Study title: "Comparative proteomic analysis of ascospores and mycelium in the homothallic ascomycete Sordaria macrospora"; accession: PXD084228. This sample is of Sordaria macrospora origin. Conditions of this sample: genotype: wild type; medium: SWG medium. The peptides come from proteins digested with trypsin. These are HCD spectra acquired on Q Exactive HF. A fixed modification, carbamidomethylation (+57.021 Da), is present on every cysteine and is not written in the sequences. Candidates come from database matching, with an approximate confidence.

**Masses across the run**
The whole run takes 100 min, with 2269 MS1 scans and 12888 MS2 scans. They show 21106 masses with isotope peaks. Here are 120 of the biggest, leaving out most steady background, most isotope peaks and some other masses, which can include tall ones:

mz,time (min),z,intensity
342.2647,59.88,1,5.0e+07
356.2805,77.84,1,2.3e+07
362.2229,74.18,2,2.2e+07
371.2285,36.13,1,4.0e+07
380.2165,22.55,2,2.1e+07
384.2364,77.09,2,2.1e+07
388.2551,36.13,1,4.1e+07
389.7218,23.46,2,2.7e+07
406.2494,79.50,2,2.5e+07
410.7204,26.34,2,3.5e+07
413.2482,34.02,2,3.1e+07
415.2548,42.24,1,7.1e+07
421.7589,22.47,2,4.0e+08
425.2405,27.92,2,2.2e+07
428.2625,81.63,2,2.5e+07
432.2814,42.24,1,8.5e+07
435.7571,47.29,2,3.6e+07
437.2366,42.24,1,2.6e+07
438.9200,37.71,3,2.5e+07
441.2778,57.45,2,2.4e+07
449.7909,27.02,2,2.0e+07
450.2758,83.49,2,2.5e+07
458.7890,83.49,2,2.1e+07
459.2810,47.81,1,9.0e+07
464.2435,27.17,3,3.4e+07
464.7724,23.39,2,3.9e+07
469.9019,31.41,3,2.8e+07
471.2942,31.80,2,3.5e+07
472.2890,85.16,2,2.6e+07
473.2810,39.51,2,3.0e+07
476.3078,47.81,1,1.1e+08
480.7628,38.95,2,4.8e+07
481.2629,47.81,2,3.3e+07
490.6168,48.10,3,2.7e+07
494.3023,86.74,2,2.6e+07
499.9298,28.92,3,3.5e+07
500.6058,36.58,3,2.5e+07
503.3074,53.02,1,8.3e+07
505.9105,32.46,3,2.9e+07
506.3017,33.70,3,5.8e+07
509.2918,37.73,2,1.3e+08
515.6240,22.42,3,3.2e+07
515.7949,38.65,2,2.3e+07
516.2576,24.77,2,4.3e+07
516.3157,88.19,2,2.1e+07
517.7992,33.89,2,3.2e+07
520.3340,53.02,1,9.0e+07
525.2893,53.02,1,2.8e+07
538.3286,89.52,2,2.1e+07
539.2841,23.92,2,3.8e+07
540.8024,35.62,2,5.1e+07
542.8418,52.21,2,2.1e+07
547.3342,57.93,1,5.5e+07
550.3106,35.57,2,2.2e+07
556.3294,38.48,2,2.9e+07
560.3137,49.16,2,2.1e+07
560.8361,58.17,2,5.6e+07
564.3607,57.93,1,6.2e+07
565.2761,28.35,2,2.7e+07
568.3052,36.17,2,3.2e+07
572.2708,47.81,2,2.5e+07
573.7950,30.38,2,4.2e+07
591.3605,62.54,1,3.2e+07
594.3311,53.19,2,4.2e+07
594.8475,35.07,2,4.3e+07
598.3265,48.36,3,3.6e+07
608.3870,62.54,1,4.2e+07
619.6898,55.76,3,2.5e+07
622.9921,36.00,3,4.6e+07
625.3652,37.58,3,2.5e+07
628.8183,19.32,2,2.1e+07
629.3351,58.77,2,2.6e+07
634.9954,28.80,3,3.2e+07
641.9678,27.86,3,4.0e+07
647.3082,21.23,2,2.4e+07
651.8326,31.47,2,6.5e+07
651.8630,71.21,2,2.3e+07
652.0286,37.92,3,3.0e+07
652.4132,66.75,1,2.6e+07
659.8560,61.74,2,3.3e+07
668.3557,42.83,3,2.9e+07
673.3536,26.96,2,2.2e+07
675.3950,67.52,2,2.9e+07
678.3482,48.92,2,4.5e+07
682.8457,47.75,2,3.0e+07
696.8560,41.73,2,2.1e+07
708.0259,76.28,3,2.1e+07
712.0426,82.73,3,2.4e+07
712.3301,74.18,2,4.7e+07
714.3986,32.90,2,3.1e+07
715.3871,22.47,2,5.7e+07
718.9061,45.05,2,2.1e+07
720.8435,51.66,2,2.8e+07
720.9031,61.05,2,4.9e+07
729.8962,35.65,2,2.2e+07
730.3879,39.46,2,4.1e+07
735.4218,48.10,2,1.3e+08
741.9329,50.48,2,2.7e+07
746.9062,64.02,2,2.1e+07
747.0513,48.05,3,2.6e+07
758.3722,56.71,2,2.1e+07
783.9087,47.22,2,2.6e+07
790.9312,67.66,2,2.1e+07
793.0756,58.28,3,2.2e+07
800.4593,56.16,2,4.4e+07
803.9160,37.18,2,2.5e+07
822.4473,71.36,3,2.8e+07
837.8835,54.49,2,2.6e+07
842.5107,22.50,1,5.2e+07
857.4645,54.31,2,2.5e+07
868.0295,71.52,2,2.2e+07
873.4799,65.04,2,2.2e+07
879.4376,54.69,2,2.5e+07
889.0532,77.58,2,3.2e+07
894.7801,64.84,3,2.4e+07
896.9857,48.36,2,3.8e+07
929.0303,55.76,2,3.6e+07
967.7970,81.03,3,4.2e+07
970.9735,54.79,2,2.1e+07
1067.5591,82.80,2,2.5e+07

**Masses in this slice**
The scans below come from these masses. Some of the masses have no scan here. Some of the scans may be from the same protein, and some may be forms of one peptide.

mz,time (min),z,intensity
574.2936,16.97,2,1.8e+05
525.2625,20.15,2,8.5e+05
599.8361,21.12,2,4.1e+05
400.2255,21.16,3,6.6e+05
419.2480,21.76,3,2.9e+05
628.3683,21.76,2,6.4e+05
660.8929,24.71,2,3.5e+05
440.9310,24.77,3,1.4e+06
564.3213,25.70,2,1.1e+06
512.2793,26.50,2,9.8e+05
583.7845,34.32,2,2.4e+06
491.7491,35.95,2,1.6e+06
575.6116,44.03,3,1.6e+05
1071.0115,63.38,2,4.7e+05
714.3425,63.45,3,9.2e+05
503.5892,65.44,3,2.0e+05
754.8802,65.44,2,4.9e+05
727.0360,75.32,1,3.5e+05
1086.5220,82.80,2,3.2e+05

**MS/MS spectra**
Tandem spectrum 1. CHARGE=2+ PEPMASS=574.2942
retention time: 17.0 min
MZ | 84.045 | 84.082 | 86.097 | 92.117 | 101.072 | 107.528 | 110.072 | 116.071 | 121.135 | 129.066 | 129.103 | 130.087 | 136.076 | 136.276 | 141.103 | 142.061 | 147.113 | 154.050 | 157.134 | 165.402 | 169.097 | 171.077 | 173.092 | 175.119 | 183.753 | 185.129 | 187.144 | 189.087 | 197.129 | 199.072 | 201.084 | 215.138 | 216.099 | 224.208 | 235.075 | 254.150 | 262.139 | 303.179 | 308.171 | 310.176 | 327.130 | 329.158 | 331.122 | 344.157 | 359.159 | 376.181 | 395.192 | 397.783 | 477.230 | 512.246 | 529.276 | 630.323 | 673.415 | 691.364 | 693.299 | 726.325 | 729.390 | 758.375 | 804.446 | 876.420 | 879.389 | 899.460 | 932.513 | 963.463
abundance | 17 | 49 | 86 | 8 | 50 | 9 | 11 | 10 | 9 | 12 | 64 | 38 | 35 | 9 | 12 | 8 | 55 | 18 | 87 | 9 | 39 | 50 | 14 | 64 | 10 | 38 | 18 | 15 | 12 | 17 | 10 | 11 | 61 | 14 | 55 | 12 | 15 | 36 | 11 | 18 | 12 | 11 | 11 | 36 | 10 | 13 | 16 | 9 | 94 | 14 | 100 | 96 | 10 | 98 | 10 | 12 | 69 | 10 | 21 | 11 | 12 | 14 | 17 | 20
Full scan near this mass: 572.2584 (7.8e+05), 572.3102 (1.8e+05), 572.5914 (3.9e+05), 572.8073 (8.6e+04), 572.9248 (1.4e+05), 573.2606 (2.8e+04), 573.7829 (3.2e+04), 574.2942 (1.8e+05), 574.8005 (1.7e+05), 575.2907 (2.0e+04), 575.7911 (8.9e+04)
Fragment matches: 529.276 y4, 630.323 y5, 157.134 a2, 86.097 Imm-L/I, 729.390 y6, 175.119 y1, 101.072 Imm-Q, 185.129 b2, 303.179 y2, 963.463 y8, 84.045 Imm-E-H2O, 512.246 y4-NH3, 899.460 y8-CH4SO, 254.150 b3-H2O, 876.420 y7
Sequence: ALSM[Oxidation]VTPEQR
How sure: 99%

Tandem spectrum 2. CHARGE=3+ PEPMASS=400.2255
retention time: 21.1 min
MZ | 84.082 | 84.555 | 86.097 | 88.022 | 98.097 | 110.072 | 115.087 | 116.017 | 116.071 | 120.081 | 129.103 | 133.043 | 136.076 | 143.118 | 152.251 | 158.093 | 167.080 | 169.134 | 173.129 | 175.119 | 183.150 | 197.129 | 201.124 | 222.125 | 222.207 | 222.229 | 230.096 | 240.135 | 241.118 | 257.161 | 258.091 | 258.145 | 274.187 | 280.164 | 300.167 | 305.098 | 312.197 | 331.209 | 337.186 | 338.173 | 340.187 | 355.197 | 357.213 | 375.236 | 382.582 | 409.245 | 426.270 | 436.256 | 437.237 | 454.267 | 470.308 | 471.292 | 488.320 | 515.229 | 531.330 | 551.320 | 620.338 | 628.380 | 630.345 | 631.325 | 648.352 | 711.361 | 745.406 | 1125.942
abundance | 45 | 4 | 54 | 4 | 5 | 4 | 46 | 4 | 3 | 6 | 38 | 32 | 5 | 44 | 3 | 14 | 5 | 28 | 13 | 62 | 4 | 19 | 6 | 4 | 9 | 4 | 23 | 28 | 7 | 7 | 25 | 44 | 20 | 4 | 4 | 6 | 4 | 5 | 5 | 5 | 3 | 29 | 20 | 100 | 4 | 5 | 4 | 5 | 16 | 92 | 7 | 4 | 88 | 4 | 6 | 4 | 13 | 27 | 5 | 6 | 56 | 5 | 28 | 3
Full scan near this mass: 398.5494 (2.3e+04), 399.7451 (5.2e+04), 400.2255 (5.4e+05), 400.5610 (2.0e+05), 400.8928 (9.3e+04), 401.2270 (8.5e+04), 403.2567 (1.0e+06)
Fragment matches: 375.236 y3, 454.267 b4, 488.320 y4, 175.119 y1, 648.352 y5, 86.097 Imm-L/I, 84.082 Imm-K-NH3, 258.145 b2, 133.043 Imm-C(cam), 355.197 b3, 240.135 b2-H2O, 169.134 internal PV-CO, 745.406 y6, 258.091 internal PC, 230.096 internal PC-CO, 274.187 y2, 197.129 internal PV, 437.237 b4-NH3, 158.093 y1-NH3, 173.129 internal TV-CO, 470.308 y4-H2O, 241.118 b2-NH3, 257.161 y2-NH3, 631.325 y5-NH3, 201.124 internal TV, 630.345 y5-H2O, 337.186 b3-H2O, 436.256 b4-H2O, 338.173 b3-NH3, 426.270 a4, 551.320 b5, 471.292 y4-NH3
Sequence: KEPVPCLTVR
How sure: 99%

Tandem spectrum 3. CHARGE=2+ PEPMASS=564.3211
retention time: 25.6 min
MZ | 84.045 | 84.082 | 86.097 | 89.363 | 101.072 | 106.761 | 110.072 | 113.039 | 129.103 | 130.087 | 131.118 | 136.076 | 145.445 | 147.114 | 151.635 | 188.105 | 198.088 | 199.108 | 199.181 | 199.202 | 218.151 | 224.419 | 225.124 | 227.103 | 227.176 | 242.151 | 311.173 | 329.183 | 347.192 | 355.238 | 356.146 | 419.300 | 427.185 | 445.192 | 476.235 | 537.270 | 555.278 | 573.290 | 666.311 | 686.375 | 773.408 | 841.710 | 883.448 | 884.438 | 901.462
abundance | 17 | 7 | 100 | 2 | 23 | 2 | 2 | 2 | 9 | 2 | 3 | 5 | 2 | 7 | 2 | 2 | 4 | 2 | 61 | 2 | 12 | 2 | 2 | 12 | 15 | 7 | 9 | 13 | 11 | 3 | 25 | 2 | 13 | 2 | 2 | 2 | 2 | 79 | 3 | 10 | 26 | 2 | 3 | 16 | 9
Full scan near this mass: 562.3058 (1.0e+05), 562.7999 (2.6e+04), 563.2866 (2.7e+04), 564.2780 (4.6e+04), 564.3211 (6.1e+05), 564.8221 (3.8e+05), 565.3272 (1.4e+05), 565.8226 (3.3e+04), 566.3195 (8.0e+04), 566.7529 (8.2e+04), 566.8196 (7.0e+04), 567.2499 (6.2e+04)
Fragment matches: 86.097 Imm-L/I, 573.290 y5, 199.181 a2, 773.408 y7, 356.146 internal PEE, 101.072 Imm-Q, 84.045 Imm-E-H2O, 884.438 y8-NH3, 227.176 b2, 427.185 internal PEEA, 329.183 y3-H2O, 218.151 y2, 227.103 internal PE, 347.192 y3, 686.375 y6, 901.462 y8, 129.103 y1-H2O, 242.151 internal LQ, 84.082 Imm-K-NH3, 147.114 y1, 883.448 y8-H2O, 355.238 b3, 476.235 y4, 130.087 y1-NH3, 555.278 y5-H2O, 199.108 internal PE-CO
Sequence: LLQSLPEEAK
How sure: 99%

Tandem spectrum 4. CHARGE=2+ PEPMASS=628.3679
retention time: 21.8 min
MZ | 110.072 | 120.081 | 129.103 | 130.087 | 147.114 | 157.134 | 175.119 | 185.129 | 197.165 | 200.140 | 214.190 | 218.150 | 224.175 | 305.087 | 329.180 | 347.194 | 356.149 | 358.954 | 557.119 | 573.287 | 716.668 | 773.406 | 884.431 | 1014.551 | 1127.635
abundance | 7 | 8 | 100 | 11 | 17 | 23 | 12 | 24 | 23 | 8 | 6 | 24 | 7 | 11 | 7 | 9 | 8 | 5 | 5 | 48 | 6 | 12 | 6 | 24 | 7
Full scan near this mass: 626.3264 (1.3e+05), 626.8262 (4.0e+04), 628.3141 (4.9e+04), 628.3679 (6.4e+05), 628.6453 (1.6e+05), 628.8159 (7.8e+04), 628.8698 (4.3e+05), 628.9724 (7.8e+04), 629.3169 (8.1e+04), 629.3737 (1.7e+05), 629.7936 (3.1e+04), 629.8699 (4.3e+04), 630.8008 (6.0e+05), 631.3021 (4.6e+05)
Against scan 3, the neutral mass is about 128.09 Da heavier. Recurring here: scan 3's y1, y2, y3, y5 and y7.
Fragment matches: 129.103 y1-H2O, 573.287 y5, 218.150 y2, 1014.551 y9, 147.114 y1, 773.406 y7, 130.087 y1-NH3, 347.194 y3, 356.149 internal PEE, 200.140 y2-H2O, 1127.635 y10, 224.175 b2-H2O, 329.180 y3-H2O, 884.431 y8-NH3, 214.190 a2
Sequence: KLLQSLPEEAK
How sure: 99%

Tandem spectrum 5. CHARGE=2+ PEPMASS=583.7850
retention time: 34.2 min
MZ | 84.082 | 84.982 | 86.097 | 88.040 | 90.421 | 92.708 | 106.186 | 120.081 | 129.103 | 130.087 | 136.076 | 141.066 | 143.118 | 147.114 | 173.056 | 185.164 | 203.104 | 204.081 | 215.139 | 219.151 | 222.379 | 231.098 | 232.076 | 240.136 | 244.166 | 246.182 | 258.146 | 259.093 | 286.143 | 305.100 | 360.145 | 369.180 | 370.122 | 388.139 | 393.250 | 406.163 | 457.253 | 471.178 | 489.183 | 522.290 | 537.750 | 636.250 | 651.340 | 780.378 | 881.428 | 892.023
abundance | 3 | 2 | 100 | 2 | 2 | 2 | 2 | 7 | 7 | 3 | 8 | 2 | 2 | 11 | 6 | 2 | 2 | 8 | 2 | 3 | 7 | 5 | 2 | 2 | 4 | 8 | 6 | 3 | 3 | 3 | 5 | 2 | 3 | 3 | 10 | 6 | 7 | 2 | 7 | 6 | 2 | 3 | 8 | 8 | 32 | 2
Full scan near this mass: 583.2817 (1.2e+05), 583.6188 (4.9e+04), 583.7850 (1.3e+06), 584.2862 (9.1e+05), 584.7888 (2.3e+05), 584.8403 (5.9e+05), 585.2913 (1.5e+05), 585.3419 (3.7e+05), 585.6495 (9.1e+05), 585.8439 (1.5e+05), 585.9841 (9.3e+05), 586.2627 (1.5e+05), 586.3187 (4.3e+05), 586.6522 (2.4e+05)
Fragment matches: 86.097 Imm-L/I, 881.428 y7, 147.114 y1, 393.250 y3, 780.378 y6, 246.182 y2, 651.340 y5, 489.183 internal TEEE, 120.081 Imm-F, 129.103 y1-H2O, 522.290 y4, 173.056 b2, 258.146 a3, 406.163 internal EEF, 231.098 internal TE, 286.143 b3, 259.093 internal EE, 130.087 y1-NH3, 84.082 Imm-K-NH3, 369.180 b4-H2O, 215.139 internal IT, 203.104 internal TE-CO, 88.040 a1
Sequence: DGITEEEFVK
How sure: 99%

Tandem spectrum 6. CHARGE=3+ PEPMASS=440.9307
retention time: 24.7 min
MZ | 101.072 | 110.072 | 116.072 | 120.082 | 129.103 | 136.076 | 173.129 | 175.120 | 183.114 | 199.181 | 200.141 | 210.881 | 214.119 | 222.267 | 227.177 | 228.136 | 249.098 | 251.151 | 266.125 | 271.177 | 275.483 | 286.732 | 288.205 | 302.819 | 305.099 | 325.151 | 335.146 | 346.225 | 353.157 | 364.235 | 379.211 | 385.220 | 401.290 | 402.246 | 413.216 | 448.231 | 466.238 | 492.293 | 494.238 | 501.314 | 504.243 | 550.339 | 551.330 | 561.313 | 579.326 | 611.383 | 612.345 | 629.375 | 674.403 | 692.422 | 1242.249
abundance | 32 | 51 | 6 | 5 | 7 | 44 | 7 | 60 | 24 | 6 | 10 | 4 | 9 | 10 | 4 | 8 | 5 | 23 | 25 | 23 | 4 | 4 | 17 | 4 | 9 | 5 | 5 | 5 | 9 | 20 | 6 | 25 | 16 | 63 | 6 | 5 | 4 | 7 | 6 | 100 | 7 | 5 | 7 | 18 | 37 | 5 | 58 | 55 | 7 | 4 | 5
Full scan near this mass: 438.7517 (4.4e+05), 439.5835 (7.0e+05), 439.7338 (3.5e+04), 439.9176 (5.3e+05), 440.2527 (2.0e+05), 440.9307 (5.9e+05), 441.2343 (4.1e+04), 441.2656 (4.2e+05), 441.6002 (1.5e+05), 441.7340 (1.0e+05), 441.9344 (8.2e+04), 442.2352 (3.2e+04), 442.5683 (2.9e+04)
Fragment matches: 501.314 y4, 402.246 y3, 175.120 y1, 612.345 y5-NH3, 629.375 y5, 110.072 Imm-H, 579.326 b5, 101.072 Imm-Q, 266.125 internal HQ, 385.220 y3-NH3, 251.151 internal LH, 271.177 y2-NH3, 364.235 b3, 561.313 b5-H2O, 288.205 y2, 200.141 internal QV-CO, 353.157 internal HQS, 214.119 internal VN, 228.136 internal QV, 551.330 a5, 674.403 b6-H2O, 492.293 b4, 199.181 a2, 379.211 internal LHQ, 335.146 internal HQS-H2O, 346.225 b3-H2O, 227.177 b2, 692.422 b6
Sequence: LLHQSLQVNIR
How sure: 99%

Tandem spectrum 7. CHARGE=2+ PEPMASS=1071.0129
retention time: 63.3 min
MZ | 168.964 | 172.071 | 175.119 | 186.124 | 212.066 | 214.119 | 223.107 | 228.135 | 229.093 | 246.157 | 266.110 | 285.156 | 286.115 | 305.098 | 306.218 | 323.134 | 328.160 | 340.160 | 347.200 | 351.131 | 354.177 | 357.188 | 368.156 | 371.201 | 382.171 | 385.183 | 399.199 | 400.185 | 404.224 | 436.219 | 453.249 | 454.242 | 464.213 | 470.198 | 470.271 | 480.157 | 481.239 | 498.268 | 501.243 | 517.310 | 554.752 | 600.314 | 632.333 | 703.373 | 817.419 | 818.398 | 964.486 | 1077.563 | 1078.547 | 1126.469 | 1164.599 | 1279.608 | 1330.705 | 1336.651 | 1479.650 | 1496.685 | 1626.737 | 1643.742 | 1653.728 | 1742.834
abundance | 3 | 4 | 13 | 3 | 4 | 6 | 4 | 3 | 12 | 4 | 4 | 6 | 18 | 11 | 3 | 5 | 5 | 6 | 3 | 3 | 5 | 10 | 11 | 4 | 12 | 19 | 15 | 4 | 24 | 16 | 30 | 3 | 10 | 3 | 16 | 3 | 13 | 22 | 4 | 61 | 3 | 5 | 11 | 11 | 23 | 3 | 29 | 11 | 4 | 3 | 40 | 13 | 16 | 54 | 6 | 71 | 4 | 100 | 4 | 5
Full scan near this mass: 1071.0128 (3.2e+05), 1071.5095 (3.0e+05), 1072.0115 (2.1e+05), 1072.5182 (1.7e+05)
Fragment matches: 1643.742 y15, 1496.685 y14, 517.310 y5, 1336.651 y13, 1164.599 y11, 964.486 y9, 404.224 y4, 817.419 y8, 498.268 b5, 385.183 internal GNNV, 286.115 internal GNN, 470.271 a5, 399.199 b4, 481.239 b5-NH3, 1279.608 y12, 175.119 y1, 229.093 internal NN, 382.171 b4-NH3, 1077.563 y10, 703.373 y7, 632.333 y6, 285.156 b3, 1479.650 y14-NH3, 214.119 internal NV, 328.160 internal NNV, 1742.834 y16, 246.157 y2, 1626.737 y15-NH3, 172.071 internal GN, 186.124 internal NV-CO, 480.157 internal FCGD, 347.200 y3
Sequence: IGNNVFCGDSLFNADIGTAR
How sure: 99%

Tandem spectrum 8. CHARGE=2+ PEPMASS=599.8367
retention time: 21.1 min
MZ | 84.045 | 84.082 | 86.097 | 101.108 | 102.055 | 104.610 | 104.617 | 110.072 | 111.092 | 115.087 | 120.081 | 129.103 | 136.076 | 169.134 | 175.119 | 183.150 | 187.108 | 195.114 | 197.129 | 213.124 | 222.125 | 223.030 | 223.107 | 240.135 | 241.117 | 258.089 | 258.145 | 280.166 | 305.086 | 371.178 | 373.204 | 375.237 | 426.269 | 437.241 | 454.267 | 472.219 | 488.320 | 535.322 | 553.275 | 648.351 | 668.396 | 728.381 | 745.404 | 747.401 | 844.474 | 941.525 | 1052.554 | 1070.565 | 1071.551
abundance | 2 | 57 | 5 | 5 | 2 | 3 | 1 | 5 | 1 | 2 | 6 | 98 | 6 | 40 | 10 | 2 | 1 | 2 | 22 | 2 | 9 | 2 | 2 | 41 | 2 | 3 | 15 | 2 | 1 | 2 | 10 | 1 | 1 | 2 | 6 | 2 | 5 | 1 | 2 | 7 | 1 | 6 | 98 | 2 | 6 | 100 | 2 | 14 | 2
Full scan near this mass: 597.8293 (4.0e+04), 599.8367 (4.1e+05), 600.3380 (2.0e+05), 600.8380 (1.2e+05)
The same neutral mass as scan 2, in a different charge state and at about the same time. The peaks in common include scan 2's b2, b4, y1, y3, y4, y5 and y6.
Fragment matches: 941.525 y8, 745.404 y6, 84.082 Imm-K-NH3, 240.135 b2-H2O, 169.134 internal PV-CO, 197.129 internal PV, 258.145 b2, 1070.565 y9, 373.204 y6++, 175.119 y1, 648.351 y5, 728.381 y6-NH3, 454.267 b4, 844.474 y7, 86.097 Imm-L/I, 488.320 y4, 101.108 a1, 258.089 internal PC, 84.045 Imm-E-H2O, 241.117 b2-NH3, 371.178 internal PCL, 1052.554 y9-H2O, 102.055 Imm-E, 437.241 b4-NH3, 375.237 y3, 426.269 a4
Sequence: KEPVPCLTVR
How sure: 99%

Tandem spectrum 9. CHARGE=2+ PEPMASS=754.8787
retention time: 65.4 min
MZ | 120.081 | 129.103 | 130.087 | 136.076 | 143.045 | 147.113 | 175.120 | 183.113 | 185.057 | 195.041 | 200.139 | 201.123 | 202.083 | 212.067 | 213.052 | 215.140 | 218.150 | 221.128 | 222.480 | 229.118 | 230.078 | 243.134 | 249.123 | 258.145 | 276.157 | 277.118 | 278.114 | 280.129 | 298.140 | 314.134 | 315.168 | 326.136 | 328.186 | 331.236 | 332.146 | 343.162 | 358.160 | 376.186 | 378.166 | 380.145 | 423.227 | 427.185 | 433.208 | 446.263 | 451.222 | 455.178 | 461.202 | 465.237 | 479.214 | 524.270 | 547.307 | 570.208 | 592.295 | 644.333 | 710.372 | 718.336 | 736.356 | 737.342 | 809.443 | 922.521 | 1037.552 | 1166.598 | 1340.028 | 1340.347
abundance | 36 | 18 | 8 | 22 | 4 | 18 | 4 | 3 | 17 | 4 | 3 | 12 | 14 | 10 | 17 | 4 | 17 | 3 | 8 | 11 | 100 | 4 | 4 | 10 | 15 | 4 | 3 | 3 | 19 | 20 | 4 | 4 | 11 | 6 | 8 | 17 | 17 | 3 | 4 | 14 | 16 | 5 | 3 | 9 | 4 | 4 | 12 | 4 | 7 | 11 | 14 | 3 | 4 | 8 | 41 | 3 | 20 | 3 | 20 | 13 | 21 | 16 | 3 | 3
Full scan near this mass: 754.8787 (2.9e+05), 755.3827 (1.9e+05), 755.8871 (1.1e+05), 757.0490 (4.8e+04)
Fragment matches: 230.078 b2, 710.372 y6, 136.076 Imm-Y, 1037.552 y9, 809.443 y7, 129.103 y1-H2O, 147.113 y1, 218.150 y2, 343.162 b3, 213.052 b2-NH3, 358.160 internal LED, 1166.598 y10, 380.145 internal YTD, 547.307 y5, 202.083 a2, 922.521 y8, 201.123 y2-NH3, 328.186 internal DLV, 229.118 internal DL, 212.067 b2-H2O, 446.263 y4, 130.087 y1-NH3, 479.214 internal VYTD, 331.236 y3, 243.134 internal LE, 315.168 a3, 455.178 b4-NH3, 326.136 b3-NH3, 215.140 internal LE-CO, 570.208 b5-NH3, 200.139 y2-H2O
Sequence: DNLEDLVYTDIAK
How sure: 99%

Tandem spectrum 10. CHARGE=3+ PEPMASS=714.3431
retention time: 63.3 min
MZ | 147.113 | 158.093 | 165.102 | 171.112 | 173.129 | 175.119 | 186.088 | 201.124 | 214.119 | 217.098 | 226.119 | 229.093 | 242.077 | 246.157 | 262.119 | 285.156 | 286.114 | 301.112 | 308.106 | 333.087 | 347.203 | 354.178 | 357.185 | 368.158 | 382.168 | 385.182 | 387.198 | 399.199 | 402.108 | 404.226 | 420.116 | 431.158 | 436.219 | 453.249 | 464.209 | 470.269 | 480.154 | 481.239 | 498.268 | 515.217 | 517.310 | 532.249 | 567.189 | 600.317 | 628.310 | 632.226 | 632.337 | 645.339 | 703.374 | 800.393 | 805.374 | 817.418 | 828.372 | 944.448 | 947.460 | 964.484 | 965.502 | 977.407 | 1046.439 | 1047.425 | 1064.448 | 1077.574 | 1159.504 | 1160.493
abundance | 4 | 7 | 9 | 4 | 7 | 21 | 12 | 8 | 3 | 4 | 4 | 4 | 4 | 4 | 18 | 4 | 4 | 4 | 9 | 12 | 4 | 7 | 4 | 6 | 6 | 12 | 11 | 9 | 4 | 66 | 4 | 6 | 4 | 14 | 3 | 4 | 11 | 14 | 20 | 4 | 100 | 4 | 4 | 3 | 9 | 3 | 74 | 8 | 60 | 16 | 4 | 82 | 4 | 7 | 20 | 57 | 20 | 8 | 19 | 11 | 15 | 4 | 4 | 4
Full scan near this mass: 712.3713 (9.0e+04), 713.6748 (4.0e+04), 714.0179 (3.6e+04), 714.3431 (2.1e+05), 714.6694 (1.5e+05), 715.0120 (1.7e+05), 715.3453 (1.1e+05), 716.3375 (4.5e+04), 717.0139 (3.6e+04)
The same neutral mass as scan 7, at another charge and at about the same time. Recurring here: scan 7's y3, y4, y5, y6, y7, y8, y9 and y10.
Fragment matches: 517.310 y5, 817.418 y8, 632.337 y6, 404.226 y4, 703.374 y7, 964.484 y9, 175.119 y1, 498.268 b5, 947.460 y9-NH3, 1046.439 b10-H2O, 262.119 internal FN, 800.393 y8-NH3, 1064.448 b10, 481.239 b5-NH3, 186.088 internal NA, 333.087 internal CGD, 385.182 internal GNNV, 480.154 internal FCGD, 1047.425 b10-NH3, 387.198 y4-NH3, 308.106 internal FC, 399.199 b4, 165.102 y3-H2O++, 628.310 b6-NH3, 201.124 internal SL, 645.339 b6, 977.407 b9, 158.093 y1-NH3, 173.129 internal SL-CO, 382.168 b4-NH3, 285.156 b3, 347.203 y3, 470.269 a5, 171.112 b2, 1077.574 y10, 229.093 internal NN, 246.157 y2, 286.114 internal GNN, 420.116 internal CGDS, 805.374 b7, 214.119 internal NV
Sequence: IGNNVFCGDSLFNADIGTAR
How sure: 99%

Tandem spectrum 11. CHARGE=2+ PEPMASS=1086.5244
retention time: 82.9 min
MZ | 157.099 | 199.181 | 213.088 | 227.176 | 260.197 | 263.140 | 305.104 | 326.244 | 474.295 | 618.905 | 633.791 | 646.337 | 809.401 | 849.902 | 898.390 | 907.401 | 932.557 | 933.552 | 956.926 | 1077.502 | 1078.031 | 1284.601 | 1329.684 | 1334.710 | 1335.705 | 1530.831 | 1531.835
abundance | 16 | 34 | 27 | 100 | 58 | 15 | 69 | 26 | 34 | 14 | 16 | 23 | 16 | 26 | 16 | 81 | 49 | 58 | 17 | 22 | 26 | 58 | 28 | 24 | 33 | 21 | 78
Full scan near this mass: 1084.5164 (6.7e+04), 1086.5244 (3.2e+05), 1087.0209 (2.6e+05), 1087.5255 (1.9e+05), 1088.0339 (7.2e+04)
Fragment matches: no ion series assigned
Sequence: no reliable match

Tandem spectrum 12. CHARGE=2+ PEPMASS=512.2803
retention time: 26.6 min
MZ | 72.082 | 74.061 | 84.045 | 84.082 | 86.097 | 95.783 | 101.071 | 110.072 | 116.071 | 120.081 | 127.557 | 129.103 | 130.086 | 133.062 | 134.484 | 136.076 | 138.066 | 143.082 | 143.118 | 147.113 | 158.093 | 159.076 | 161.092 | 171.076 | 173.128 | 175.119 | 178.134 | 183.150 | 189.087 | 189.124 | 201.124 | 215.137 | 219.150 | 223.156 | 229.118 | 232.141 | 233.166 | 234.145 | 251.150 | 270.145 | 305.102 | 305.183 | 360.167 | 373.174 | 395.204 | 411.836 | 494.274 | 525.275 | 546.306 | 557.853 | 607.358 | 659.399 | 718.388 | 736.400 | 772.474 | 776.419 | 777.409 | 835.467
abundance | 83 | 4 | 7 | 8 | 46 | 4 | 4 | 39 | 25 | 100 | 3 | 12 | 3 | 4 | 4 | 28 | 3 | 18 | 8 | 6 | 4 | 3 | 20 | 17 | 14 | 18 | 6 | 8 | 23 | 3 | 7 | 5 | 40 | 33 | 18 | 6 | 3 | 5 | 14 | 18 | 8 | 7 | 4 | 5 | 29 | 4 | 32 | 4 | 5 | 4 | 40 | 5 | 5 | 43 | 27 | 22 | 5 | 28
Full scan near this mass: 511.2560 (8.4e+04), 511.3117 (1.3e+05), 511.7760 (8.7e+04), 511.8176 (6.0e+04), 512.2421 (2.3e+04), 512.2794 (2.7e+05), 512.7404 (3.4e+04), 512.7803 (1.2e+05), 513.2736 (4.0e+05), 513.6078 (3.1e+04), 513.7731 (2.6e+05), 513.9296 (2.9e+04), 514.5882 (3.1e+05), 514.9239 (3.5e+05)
Fragment matches: 72.082 Imm-V, 86.097 Imm-L/I, 736.400 y6, 607.358 y5, 494.274 y4, 395.204 y3, 835.467 y7, 136.076 Imm-Y, 189.087 b2, 161.092 a2, 175.119 y1, 270.145 b3-H2O, 229.118 internal VE, 171.076 b2-H2O, 173.128 internal TV-CO, 201.124 internal TV, 84.045 Imm-E-H2O, 718.388 y6-H2O, 74.061 Imm-T, 158.093 y1-NH3
Sequence: STVELVGYR
How sure: 99%

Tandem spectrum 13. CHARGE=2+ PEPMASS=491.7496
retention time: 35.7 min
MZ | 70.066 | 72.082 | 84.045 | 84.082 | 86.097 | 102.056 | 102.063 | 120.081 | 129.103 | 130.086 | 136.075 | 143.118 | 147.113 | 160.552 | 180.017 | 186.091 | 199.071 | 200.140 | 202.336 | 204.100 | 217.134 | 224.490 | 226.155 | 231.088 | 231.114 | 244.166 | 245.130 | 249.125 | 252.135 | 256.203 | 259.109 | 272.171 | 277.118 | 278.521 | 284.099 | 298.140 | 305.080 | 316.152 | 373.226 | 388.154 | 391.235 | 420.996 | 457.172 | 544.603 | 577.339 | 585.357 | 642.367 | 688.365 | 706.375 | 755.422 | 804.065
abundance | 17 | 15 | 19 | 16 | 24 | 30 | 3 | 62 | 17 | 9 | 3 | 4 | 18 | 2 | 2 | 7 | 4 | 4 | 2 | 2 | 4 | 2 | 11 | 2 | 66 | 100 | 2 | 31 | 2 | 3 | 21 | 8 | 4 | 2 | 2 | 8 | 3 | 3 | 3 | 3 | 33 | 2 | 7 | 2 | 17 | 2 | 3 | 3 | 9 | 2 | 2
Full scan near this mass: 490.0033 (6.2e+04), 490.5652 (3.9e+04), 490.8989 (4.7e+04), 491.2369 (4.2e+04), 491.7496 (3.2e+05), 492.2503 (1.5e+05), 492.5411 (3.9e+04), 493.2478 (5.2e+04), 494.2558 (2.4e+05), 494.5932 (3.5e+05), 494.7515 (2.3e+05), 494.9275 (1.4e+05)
Fragment matches: 244.166 y2, 120.081 Imm-F, 391.235 y3, 249.125 a2, 102.056 a1, 259.109 b2-H2O, 84.045 Imm-E-H2O, 147.113 y1, 70.066 Imm-P, 577.339 y5, 129.103 y1-H2O, 84.082 Imm-K-NH3, 72.082 Imm-V, 226.155 y2-H2O, 130.086 y1-NH3, 706.375 y6, 298.140 internal ESV-H2O, 217.134 internal FP-CO, 277.118 b2, 688.365 y6-H2O, 373.226 y3-H2O, 388.154 b3-H2O, 316.152 internal ESV, 245.130 internal FP
Sequence: EFESVFPK
How sure: 99%

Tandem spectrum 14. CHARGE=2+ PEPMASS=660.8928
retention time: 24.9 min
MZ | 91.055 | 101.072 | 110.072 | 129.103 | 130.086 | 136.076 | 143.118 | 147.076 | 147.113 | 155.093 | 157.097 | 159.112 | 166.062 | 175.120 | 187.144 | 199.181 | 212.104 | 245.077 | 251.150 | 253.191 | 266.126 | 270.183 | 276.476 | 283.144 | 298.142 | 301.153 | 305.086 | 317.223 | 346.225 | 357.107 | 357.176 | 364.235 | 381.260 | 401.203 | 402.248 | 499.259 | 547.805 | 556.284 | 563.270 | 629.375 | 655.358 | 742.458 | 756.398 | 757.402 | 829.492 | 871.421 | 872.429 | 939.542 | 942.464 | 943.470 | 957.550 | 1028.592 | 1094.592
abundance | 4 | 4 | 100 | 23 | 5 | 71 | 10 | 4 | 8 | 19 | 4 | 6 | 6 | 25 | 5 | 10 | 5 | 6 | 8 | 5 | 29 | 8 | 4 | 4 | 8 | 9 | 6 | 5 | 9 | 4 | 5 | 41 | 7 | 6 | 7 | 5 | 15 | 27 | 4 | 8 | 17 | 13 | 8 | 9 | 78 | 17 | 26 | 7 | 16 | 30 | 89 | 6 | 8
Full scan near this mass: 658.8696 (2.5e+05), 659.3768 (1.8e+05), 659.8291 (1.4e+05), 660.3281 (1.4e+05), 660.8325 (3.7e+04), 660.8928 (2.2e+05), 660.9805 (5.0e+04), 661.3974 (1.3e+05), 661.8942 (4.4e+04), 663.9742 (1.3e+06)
Same neutral mass as scan 6, at another charge and at about the same time. Shared peaks include that scan's b3, y1, y3 and y5.
Fragment matches: 110.072 Imm-H, 957.550 y8, 829.492 y7, 364.235 b3, 266.126 internal HQ, 175.120 y1, 547.805 y9++, 742.458 y6, 199.181 a2, 346.225 b3-H2O, 251.150 internal LH, 629.375 y5, 402.248 y3, 939.542 y8-H2O, 101.072 Imm-Q
Sequence: LLHQSLQVNIR
How sure: 99%

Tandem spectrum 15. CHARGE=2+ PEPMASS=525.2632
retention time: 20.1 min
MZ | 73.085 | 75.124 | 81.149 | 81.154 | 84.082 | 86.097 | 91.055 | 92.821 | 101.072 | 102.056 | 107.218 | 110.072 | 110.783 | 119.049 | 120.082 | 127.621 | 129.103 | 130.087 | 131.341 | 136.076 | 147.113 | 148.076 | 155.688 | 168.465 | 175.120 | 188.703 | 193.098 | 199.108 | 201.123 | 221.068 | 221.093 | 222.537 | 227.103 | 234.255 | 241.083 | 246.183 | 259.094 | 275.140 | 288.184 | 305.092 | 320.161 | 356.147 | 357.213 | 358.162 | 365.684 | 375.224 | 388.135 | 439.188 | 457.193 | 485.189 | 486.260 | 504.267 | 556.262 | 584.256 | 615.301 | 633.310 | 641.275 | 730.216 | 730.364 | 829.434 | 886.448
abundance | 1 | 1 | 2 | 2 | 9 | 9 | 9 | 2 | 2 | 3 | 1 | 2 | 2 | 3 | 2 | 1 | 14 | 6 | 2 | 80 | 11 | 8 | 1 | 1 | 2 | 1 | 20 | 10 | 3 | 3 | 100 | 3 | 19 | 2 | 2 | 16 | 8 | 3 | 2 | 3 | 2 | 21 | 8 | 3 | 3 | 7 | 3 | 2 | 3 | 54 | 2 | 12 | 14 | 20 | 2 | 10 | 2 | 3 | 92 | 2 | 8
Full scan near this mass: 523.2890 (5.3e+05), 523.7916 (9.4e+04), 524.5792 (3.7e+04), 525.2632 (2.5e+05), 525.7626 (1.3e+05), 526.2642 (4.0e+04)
Fragment matches: 221.093 b2, 730.364 y6, 136.076 Imm-Y, 485.189 internal PEEE, 356.147 internal PEE, 193.098 a2, 584.256 internal PEEEV, 227.103 internal PE, 246.183 y2, 129.103 y1-H2O, 504.267 y4, 147.113 y1, 199.108 internal PE-CO, 633.310 y5, 84.082 Imm-K-NH3, 259.094 internal EE, 357.213 y3-H2O, 886.448 y8, 375.224 y3, 130.087 y1-NH3, 365.684 y6++, 388.135 internal EEE, 358.162 internal EEV, 102.056 Imm-E, 241.083 internal EE-H2O, 320.161 b3, 615.301 y5-H2O, 486.260 y4-H2O, 829.434 y7
Sequence: YGVPEEEVK
How sure: 99%

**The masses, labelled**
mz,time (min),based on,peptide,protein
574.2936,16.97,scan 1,ALSM[Oxidation]VTPEQR,Farnesyl diphosphate synthase (A0A8S9A2J7)
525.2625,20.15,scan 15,YGVPEEEVK,Metallo-beta-lactamase domain-containing protein (A0A8S8ZKY6)
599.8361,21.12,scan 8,KEPVPCLTVR,Metallo-beta-lactamase domain-containing protein (A0A8S8ZKY6)
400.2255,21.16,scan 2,KEPVPCLTVR,Metallo-beta-lactamase domain-containing protein (A0A8S8ZKY6)
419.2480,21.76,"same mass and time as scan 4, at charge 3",KLLQSLPEEAK,Metallo-beta-lactamase domain-containing protein (A0A8S8ZKY6)
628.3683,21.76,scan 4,KLLQSLPEEAK,Metallo-beta-lactamase domain-containing protein (A0A8S8ZKY6)
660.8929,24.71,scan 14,LLHQSLQVNIR,Metallo-beta-lactamase domain-containing protein (A0A8S8ZKY6)
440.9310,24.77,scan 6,LLHQSLQVNIR,Metallo-beta-lactamase domain-containing protein (A0A8S8ZKY6)
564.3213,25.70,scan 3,LLQSLPEEAK,Metallo-beta-lactamase domain-containing protein (A0A8S8ZKY6)
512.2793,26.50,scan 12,STVELVGYR,Tyrosine--tRNA ligase (A0A8S8ZM13)
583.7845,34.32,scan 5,DGITEEEFVK,Metallo-beta-lactamase domain-containing protein (A0A8S8ZKY6)
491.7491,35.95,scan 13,EFESVFPK,Farnesyl diphosphate synthase (A0A8S9A2J7)
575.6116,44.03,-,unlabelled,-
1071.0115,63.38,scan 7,IGNNVFCGDSLFNADIGTAR,Metallo-beta-lactamase domain-containing protein (A0A8S8ZKY6)
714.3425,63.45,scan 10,IGNNVFCGDSLFNADIGTAR,Metallo-beta-lactamase domain-containing protein (A0A8S8ZKY6)
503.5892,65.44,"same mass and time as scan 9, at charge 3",DNLEDLVYTDIAK,Tyrosine--tRNA ligase (A0A8S8ZM13)
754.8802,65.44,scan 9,DNLEDLVYTDIAK,Tyrosine--tRNA ligase (A0A8S8ZM13)
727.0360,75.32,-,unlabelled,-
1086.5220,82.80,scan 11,unlabelled,-

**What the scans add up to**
- Scans 1 and 13: 2 peptides of Farnesyl diphosphate synthase (SMACR_03244, A0A8S9A2J7). These scans cover residues 9-16 and 266-275 of its 347 residues.
- Scans 2, 3, 4, 5, 6, 7, 8, 10, 14 and 15: 7 peptides of Metallo-beta-lactamase domain-containing protein (SMACR_07748, A0A8S8ZKY6). These scans cover residues 192-200, 237-256, 273-283, 296-305, 316-325 and 339-349 of its 376 residues.
- Scans 9 and 12: 2 peptides of Tyrosine--tRNA ligase (SMACR_05150, A0A8S8ZM13). These scans cover residues 104-112 and 306-318 of its 369 residues.